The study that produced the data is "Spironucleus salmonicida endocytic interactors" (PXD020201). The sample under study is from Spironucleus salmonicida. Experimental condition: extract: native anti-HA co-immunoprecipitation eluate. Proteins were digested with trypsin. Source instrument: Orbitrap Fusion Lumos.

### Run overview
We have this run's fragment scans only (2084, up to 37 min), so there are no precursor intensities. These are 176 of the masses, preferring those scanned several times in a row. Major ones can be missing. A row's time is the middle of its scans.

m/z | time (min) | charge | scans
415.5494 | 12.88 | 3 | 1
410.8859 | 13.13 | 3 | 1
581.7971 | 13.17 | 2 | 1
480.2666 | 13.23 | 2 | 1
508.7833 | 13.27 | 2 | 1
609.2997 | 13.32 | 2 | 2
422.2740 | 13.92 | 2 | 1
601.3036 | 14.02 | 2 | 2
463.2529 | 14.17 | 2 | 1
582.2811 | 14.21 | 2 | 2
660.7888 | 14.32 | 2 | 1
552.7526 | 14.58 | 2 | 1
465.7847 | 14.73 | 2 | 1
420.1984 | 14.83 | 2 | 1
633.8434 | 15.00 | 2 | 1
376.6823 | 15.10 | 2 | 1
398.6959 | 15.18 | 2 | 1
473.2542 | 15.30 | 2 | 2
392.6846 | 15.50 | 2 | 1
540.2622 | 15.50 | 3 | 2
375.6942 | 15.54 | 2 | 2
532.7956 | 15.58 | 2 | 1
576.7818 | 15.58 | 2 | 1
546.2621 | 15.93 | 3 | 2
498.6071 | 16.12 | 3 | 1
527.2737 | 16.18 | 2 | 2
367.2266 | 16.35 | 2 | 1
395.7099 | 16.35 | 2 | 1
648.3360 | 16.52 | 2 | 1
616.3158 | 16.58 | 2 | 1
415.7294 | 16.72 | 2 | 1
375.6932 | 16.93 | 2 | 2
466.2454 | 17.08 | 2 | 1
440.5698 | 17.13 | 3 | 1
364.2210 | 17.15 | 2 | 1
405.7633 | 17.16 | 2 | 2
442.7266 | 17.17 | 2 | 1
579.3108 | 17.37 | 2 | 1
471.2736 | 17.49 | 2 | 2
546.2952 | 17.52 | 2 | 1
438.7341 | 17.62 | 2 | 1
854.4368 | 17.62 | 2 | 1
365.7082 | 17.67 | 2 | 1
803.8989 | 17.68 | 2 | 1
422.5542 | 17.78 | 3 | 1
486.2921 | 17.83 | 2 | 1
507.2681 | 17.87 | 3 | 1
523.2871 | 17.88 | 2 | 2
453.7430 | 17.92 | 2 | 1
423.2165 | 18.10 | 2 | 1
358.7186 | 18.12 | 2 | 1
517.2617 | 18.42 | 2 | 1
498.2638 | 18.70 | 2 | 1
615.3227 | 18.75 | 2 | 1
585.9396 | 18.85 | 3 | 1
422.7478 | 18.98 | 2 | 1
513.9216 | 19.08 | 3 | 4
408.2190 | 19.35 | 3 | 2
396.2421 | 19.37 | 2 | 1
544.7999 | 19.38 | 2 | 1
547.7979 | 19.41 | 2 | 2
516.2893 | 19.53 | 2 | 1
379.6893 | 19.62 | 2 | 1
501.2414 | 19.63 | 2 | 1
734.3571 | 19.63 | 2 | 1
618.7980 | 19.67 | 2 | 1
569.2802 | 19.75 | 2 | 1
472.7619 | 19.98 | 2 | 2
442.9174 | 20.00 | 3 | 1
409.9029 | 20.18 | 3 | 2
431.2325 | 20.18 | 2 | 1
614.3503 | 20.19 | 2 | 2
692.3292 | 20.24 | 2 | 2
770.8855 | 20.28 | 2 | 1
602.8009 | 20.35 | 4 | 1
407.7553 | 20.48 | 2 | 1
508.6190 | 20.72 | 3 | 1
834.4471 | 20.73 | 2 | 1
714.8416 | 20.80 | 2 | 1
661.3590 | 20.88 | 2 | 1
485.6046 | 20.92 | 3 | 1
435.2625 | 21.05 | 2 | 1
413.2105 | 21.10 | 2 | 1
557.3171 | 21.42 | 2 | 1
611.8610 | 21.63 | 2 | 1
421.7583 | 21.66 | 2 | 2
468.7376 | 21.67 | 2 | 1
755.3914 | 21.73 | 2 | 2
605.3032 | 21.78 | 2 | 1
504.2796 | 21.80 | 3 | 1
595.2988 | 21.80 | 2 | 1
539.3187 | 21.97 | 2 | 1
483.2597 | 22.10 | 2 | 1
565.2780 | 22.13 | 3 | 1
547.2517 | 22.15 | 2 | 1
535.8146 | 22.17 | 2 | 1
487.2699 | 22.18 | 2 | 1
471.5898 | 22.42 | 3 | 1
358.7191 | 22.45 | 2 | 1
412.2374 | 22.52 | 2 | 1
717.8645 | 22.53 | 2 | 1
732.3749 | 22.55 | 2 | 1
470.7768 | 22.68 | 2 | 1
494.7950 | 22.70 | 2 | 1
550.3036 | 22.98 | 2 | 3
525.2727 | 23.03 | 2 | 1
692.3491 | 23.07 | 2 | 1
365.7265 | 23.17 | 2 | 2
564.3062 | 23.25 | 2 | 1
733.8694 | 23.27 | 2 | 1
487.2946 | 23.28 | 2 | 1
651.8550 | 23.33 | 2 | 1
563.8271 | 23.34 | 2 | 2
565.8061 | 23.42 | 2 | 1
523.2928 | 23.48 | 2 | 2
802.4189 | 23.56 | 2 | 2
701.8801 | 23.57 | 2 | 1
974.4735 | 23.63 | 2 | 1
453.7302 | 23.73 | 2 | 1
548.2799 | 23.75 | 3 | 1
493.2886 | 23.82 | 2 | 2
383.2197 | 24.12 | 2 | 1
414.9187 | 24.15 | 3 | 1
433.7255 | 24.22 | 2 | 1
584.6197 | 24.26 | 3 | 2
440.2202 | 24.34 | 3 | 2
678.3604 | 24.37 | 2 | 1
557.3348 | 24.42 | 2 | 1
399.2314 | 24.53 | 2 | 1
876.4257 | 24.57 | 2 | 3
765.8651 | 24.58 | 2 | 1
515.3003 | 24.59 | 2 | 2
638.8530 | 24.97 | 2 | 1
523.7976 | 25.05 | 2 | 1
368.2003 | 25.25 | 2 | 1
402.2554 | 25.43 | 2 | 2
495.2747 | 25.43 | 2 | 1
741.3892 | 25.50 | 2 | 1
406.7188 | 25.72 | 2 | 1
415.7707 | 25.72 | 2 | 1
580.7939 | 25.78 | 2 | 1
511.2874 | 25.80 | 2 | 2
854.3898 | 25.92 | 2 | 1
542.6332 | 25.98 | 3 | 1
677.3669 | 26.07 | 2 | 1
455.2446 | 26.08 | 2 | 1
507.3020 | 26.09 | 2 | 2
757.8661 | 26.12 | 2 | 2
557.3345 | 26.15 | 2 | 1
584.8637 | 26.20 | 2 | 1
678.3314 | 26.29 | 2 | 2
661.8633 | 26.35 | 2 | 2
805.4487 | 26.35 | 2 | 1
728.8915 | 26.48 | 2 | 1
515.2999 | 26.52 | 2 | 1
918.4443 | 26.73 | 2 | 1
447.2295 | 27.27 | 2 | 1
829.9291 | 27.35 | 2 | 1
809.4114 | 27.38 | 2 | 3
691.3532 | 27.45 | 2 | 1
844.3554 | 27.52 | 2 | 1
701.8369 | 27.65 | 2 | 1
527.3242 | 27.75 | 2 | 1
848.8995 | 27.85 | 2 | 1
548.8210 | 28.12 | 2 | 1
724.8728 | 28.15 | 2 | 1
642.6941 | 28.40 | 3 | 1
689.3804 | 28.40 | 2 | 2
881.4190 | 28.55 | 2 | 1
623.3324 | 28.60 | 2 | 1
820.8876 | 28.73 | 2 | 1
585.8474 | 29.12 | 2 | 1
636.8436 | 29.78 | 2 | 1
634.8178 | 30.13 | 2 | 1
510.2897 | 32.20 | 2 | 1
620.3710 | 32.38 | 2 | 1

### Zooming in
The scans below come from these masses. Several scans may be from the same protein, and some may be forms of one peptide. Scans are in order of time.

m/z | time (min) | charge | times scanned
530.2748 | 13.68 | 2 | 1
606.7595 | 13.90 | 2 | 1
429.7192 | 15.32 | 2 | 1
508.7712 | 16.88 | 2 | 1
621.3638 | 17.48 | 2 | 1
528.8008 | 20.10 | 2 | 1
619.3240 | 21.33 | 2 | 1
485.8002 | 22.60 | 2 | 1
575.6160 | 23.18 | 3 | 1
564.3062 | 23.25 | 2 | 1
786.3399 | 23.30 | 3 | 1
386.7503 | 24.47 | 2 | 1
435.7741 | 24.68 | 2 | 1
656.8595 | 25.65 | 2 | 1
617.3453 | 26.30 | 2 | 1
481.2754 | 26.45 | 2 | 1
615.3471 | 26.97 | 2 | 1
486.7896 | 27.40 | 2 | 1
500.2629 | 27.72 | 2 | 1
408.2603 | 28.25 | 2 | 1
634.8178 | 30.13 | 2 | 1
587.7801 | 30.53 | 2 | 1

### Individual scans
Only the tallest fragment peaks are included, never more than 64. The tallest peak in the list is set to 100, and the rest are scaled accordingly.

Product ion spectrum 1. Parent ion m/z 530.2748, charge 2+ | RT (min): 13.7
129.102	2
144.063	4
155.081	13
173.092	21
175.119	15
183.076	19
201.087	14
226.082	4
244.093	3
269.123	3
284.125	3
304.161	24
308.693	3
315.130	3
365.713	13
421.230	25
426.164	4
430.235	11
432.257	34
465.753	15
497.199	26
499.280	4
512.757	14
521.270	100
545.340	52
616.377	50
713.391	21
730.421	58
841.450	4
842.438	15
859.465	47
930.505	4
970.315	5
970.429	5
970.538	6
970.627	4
Hits:
- EAENALKER (secure)
What each peak is:
a2: 173.092
y1: 175.119
b2-18: 183.076
b2: 201.087
EN-18 internal: 226.082
EN internal: 244.093
y2: 304.161
y5^2+: 308.693
AEN internal: 315.130
y6^2+: 365.713
y7-18^2+: 421.230
b4-18: 426.164
y7^2+: 430.235
y3: 432.257
y8^2+: 465.753
b5-18: 497.199
precursor-18^2+: 521.270
y4: 545.340
y5: 616.377
y6-17: 713.391
y6: 730.421
y7-18: 841.450
y7-17: 842.438
y7: 859.465
y8: 930.505

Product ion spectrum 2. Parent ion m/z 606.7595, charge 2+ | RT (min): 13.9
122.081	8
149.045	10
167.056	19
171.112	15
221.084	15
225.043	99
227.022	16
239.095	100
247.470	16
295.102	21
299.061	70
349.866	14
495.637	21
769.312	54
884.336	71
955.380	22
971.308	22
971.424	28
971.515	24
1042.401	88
Hits:
- VASADYDDNSR (probable)
What each peak is:
b2: 171.112
y6: 769.312
y7: 884.336
y8: 955.380
y9: 1042.401

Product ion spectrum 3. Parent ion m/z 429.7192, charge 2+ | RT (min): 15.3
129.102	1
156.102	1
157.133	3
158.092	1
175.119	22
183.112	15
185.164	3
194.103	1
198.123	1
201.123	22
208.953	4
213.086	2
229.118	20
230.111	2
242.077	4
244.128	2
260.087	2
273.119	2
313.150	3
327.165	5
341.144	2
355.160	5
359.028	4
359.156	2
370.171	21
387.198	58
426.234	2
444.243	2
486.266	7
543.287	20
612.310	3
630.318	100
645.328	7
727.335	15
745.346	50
Hits: unassigned

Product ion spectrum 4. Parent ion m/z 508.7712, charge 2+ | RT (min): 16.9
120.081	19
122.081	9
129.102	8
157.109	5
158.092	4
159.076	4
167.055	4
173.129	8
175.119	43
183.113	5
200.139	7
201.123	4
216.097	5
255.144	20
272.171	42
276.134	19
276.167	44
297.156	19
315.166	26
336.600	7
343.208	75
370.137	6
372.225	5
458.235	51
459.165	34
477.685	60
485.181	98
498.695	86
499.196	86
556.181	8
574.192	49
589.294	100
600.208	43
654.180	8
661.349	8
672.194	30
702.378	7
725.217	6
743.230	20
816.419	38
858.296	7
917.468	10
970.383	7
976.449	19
Hits:
- VTNLPTDTR (secure)
What each peak is:
y1-18: 157.109
y1-17: 158.092
a2: 173.129
y1: 175.119
b2-18: 183.113
b2: 201.123
y2: 276.167
b3-18: 297.156
b3: 315.166
y5: 589.294
y6: 702.378
y7: 816.419
y8: 917.468

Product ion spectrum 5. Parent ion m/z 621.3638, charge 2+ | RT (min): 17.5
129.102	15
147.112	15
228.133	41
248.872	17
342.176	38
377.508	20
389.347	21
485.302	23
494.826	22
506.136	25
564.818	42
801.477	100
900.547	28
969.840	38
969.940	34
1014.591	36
Hits:
- INNVDAQKVIK (secure)
What each peak is:
y1-18: 129.102
y1: 147.112
b2: 228.133
b3: 342.176
y10^2+: 564.818
y7: 801.477
y8: 900.547
y9: 1014.591

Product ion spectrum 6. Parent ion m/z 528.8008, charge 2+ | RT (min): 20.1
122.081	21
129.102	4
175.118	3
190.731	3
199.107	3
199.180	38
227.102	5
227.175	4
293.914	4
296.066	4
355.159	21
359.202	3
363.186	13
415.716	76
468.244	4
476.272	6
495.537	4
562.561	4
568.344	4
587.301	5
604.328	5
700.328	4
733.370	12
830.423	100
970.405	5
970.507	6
Hits:
- IIPEQISEK (secure)
What each peak is:
y1-18: 129.102
PE-28 internal: 199.107
a2: 199.180
PE internal: 227.102
b2: 227.175
PEQ internal: 355.159
y3: 363.186
y7^2+: 415.716
IPEQ internal: 468.244
y4: 476.272
y5-17: 587.301
y5: 604.328
y6: 733.370
y7: 830.423

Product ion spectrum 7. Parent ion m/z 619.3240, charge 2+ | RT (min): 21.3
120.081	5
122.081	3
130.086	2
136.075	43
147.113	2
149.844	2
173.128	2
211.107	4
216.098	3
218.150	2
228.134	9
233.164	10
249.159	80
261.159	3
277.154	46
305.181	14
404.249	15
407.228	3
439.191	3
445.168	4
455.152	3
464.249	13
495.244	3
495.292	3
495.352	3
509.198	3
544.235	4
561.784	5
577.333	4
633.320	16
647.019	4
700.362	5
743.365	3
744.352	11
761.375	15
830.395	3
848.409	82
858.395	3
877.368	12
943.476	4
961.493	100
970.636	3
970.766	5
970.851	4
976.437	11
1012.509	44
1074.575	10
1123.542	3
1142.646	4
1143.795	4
Hits:
- YLLSQNDVSAK (secure)
What each peak is:
y1-17: 130.086
imm. Y: 136.075
y1: 147.113
SQ internal: 216.098
y2: 218.150
a2: 249.159
b2: 277.154
y3: 305.181
y4: 404.249
SQND internal: 445.168
y6: 633.320
y7-18: 743.365
y7-17: 744.352
y7: 761.375
y8-18: 830.395
y8: 848.409
y9-18: 943.476
y9: 961.493
y10: 1074.575

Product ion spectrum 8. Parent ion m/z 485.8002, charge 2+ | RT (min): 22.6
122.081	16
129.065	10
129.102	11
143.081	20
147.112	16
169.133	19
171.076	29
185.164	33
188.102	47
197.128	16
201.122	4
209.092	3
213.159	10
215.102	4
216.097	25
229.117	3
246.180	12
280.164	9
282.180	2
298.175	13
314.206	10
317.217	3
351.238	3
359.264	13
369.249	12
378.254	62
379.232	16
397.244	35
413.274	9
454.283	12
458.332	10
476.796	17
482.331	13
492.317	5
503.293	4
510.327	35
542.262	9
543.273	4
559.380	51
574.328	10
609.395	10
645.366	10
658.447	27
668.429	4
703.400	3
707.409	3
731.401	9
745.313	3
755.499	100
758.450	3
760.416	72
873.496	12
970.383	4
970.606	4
Hits:
- NTPVTVIVK (secure)
What each peak is:
y1-18: 129.102
y1: 147.112
PV-28 internal: 169.133
VI-28 internal: 185.164
a2: 188.102
PV internal: 197.128
VT internal: 201.122
VI internal: 213.159
b2: 216.097
y2: 246.180
TPV-18 internal: 280.164
TPV internal: 298.175
TVI internal: 314.206
y3: 359.264
y7-18^2+: 369.249
y7^2+: 378.254
PVTV internal: 397.244
VTVI internal: 413.274
y4: 458.332
precursor-18^2+: 476.796
PVTVI internal: 510.327
y5: 559.380
PVTVIV internal: 609.395
y6: 658.447
b7-18: 707.409
y7: 755.499

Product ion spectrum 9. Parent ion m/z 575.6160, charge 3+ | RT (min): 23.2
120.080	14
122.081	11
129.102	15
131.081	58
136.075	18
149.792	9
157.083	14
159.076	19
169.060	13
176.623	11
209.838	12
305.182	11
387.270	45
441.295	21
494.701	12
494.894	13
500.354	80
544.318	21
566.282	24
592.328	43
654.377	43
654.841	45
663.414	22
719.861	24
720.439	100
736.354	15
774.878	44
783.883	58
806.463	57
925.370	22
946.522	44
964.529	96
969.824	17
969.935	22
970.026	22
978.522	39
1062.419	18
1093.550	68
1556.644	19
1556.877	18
Hits:
- SAEESKDEEGYLLVR (secure)
What each peak is:
a2: 131.081
imm. Y: 136.075
b2: 159.076
y3: 387.270
y4: 500.354
y11^2+: 654.841
y5: 663.414
y6: 720.439
y13-18^2+: 774.878
y13^2+: 783.883
y8: 978.522
b10: 1062.419
y9: 1093.550

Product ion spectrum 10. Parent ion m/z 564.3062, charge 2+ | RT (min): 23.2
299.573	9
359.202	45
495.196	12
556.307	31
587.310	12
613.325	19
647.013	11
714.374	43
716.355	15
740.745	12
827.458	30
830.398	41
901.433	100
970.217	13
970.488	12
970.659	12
Hits:
- LLANELDPSR (secure)
What each peak is:
y3: 359.202
y5: 587.310
y6: 716.355
y7: 830.398
y8: 901.433
Looks chimeric with: SVLLTGPPGTGK, charge 2, m/z 563.83; its peaks: y6 556.307, y7 613.325, y8 714.374, y9 827.458

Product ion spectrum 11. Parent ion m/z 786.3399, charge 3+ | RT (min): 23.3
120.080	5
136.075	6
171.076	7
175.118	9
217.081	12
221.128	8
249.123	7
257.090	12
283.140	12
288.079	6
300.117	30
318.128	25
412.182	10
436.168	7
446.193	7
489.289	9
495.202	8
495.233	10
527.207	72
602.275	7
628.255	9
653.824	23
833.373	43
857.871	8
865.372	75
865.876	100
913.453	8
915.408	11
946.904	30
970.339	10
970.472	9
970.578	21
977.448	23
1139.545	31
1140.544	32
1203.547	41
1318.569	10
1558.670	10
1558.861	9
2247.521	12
Hits:
- TDTFYPGQEDPEPEM(ox)DWKR (secure)
What each peak is:
imm. F: 120.080
imm. Y: 136.075
y1: 175.118
b2: 217.081
PGQ internal: 283.140
b3-18: 300.117
b3: 318.128
TFY internal: 412.182
y3: 489.289
DTFY internal: 527.207
y9^2+: 602.275
b5: 628.255
y14-64^2+: 833.373
y14^2+: 865.372
y14^2+ isotope: 865.876
y7-64: 913.453
y15^2+: 946.904
y7: 977.448
y9-64: 1139.545
y9-64 isotope: 1140.544
y9: 1203.547
y10: 1318.569

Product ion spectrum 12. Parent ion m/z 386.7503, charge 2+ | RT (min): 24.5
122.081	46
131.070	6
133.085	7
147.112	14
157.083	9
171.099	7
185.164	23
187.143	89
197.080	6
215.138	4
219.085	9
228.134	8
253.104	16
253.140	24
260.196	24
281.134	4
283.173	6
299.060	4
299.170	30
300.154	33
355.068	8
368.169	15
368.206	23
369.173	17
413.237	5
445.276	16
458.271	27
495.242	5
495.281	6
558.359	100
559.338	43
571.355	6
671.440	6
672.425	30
Hits:
- TILNALK (favoured)
- TLLALNK (outside chance)
The fragments do not clearly separate these candidates.
What each peak is under the best match:
y1: 147.112
a2: 187.143
b2: 215.138
y2: 260.196
LNA internal: 299.170
y4: 445.276
y5: 558.359
y6: 671.440

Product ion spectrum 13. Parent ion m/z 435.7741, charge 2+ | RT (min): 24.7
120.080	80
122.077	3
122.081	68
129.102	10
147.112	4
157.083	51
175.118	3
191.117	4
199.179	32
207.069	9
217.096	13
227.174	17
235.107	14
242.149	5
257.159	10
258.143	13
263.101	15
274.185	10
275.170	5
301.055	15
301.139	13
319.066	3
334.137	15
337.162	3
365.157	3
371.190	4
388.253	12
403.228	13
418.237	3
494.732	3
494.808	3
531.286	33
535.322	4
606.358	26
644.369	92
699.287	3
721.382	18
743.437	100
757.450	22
Hits:
- LIIQQQK (uncertain)
- LLIQQQK (outside chance)
The I/L forms fit the peaks equally well.
What each peak is under the best match:
y1-18: 129.102
y1: 147.112
a2: 199.179
b2: 227.174
y2-18: 257.159
y2-17: 258.143
y2: 275.170
y3: 403.228
y4: 531.286
y5: 644.369
y6: 757.450

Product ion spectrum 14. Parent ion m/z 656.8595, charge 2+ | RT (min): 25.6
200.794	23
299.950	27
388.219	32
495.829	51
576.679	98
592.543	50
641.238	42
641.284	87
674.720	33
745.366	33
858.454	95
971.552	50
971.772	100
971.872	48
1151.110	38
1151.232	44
Hits:
- VNQILDLESPGK (probable)
What each peak is:
y4: 388.219
y7: 745.366
y8: 858.454
y9: 971.552

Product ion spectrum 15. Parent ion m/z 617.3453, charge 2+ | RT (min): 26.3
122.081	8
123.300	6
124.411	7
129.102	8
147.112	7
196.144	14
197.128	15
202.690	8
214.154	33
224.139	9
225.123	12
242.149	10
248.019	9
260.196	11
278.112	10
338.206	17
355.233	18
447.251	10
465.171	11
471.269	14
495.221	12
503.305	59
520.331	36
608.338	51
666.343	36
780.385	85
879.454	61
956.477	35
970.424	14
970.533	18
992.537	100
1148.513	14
Hits:
- QLLVNYNELK (secure)
What each peak is:
y1-18: 129.102
y1: 147.112
a2: 214.154
b2-18: 224.139
b2-17: 225.123
b2: 242.149
y2: 260.196
NY internal: 278.112
b3-17: 338.206
b3: 355.233
precursor-18^2+: 608.338
y5: 666.343
y6: 780.385
y7: 879.454
b8-18: 956.477
y8: 992.537

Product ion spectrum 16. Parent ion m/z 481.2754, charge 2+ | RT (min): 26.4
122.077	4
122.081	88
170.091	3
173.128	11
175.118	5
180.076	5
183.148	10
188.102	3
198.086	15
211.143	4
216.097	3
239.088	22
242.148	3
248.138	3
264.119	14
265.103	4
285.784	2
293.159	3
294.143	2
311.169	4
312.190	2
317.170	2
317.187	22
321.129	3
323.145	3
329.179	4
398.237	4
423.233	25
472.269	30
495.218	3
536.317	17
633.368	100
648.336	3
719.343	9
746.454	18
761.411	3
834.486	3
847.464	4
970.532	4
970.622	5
Hits:
- QSLPITFR (secure)
What each peak is:
y1: 175.118
LP-28 internal: 183.148
a2: 188.102
b2-18: 198.086
LP internal: 211.143
b2: 216.097
b3-18: 311.169
PIT internal: 312.190
y5^2+: 317.187
b3: 329.179
y3: 423.233
precursor-18^2+: 472.269
y4: 536.317
y5: 633.368
y6: 746.454

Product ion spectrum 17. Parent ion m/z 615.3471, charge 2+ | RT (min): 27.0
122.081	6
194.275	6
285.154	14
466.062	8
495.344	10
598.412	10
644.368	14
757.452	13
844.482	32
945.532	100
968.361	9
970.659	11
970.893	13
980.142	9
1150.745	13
Hits:
- NGITSIVLQER (probable)
What each peak is:
b3: 285.154
y5: 644.368
y6: 757.452
y7: 844.482
y8: 945.532

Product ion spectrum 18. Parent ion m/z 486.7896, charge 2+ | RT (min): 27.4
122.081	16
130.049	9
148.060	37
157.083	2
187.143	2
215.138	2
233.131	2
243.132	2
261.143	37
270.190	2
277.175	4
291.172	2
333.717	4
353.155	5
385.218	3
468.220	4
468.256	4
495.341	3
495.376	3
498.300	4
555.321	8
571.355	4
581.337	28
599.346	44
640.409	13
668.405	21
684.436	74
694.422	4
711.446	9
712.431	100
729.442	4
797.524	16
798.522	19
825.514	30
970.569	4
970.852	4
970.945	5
Hits:
- IRDLTILE (secure)
What each peak is:
y1-18: 130.049
y1: 148.060
LT-28 internal: 187.143
LT internal: 215.138
y2-18: 243.132
y2: 261.143
b2: 270.190
b5-18^2+: 291.172
b3: 385.218
b4: 498.300
a5: 571.355
b5-18: 581.337
b5: 599.346
a6: 684.436
b6-18: 694.422
b6: 712.431
a7: 797.524
b7: 825.514

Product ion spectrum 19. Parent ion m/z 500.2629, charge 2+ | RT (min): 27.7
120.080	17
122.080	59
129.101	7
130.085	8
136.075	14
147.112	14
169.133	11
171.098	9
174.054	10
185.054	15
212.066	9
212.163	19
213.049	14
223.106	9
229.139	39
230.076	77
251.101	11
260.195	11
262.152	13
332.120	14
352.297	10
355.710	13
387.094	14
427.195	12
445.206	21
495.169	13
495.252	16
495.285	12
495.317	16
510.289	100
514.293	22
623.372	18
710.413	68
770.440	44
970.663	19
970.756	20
Hits:
- DNFISYIK (secure)
What each peak is:
imm. F: 120.080
y1-18: 129.101
y1-17: 130.085
imm. Y: 136.075
y1: 147.112
b2-18: 212.066
b2-17: 213.049
SY-28 internal: 223.106
b2: 230.076
SY internal: 251.101
y2: 260.195
y4: 510.289
y5: 623.372
y6: 770.440

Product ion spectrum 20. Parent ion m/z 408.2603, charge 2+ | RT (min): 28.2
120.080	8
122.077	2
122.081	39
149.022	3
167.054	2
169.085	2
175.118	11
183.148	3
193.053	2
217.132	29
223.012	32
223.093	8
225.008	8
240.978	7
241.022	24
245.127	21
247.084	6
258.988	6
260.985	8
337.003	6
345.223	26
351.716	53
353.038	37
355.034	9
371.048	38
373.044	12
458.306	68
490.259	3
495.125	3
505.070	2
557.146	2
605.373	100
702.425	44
Hits:
- IPFIAVR (probable)
What each peak is:
imm. F: 120.080
y1: 175.118
a2: 183.148
PF-28 internal: 217.132
PF internal: 245.127
y3: 345.223
y6^2+: 351.716
y4: 458.306
y5: 605.373
y6: 702.425

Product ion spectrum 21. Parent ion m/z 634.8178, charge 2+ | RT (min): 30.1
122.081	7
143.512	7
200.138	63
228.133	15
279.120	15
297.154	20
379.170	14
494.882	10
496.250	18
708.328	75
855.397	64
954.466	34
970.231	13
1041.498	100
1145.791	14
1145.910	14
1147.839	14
Hits:
- NISVFPDFSSR (secure)
What each peak is:
a2: 200.138
b2: 228.133
b3-18: 297.154
y4: 496.250
y6: 708.328
y7: 855.397
y8: 954.466
y9: 1041.498

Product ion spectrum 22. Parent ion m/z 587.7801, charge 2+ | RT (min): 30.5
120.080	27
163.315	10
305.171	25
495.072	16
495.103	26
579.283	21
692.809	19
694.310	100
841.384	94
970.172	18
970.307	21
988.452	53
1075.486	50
Hits:
- VSFFDFQER (secure)
What each peak is:
imm. F: 120.080
y4: 579.283
y5: 694.310
y6: 841.384
y7: 988.452
y8: 1075.486

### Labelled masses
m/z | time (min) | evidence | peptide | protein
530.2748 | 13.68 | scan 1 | EAENALKER | TAP42-like family protein (V6LDZ5)
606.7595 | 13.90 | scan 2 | VASADYDDNSR | Tubulin--tyrosine ligase-like protein 9 (V6LKZ9)
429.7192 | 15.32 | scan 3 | no label | -
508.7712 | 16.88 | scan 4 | VTNLPTDTR | RNA binding motif-containing protein (V6LLT1)
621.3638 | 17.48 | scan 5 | INNVDAQKVIK | Uncharacterized protein (V6LW27)
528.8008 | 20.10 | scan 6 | IIPEQISEK | UDP-N-acetylglucosamine diphosphorylase (V6LMC0)
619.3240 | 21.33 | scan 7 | YLLSQNDVSAK | Uncharacterized protein (V6LW27)
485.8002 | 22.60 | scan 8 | NTPVTVIVK | RNA binding motif-containing protein (V6LLT1)
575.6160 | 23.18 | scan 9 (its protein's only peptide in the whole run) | SAEESKDEEGYLLVR | Peptidase T (V6LPA6) (rests on one peptide)
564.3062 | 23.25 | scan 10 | LLANELDPSR | TAP42-like family protein (V6LDZ5)
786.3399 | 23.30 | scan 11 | TDTFYPGQEDPEPEM(ox)DWKR | TAP42-like family protein (V6LDZ5)
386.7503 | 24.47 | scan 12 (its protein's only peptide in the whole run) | TILNALK (uncertain) | Uncharacterized protein (A0A9P8LNH2), if the peptide is right (rests on one peptide)
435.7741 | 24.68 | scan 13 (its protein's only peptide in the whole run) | LIIQQQK (I or L uncertain) | Uncharacterized protein (V6LES4) (rests on one peptide)
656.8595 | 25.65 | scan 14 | VNQILDLESPGK | Tubulin--tyrosine ligase-like protein 9 (V6LKZ9)
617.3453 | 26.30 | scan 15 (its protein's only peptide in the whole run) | QLLVNYNELK | SH3 domain-containing protein (V6LP14) (rests on one peptide)
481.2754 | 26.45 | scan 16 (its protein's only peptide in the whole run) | QSLPITFR | Adaptor complexes medium subunit family protein (V6LLX2) (rests on one peptide)
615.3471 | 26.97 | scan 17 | NGITSIVLQER | Tubulin--tyrosine ligase-like protein 9 (V6LKZ9)
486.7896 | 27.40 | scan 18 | IRDLTILE | Uncharacterized protein (V6LW27)
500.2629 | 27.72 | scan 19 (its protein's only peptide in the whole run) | DNFISYIK | RING finger and CHY zinc finger domain-containing protein (V6LXJ9) (rests on one peptide)
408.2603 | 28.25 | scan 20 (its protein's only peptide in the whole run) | IPFIAVR | C2H2-type domain-containing protein (V6LFN0) (rests on one peptide)
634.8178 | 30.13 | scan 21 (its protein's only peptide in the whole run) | NISVFPDFSSR | Uncharacterized protein (A0A9P8LKM3) (rests on one peptide)
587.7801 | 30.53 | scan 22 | VSFFDFQER | UDP-N-acetylglucosamine diphosphorylase (V6LMC0)

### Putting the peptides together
- Scans 1, 10 and 11: 3 peptides of TAP42-like family protein (SS50377_17809, V6LDZ5). These scans cover residues 114-123, 195-203 and 306-324 of its 370 residues.
- Scans 2, 14 and 17: 3 peptides of Tubulin--tyrosine ligase-like protein 9 (SS50377_14802, V6LKZ9). These scans cover residues 10-20, 213-223 and 248-259 of its 389 residues.
- Scans 4 and 8: 2 peptides of RNA binding motif-containing protein (SS50377_14208, V6LLT1). These scans cover residues 82-90 and 154-162 of its 260 residues.
- Scans 5, 7 and 18: 3 peptides of Uncharacterized protein (SS50377_11402, V6LW27). These scans cover residues 74-84 and 296-314 of its 314 residues.
- Scans 6 and 22: 2 peptides of UDP-N-acetylglucosamine diphosphorylase (SS50377_18700, V6LMC0). These scans cover residues 39-47 and 317-325 of its 382 residues.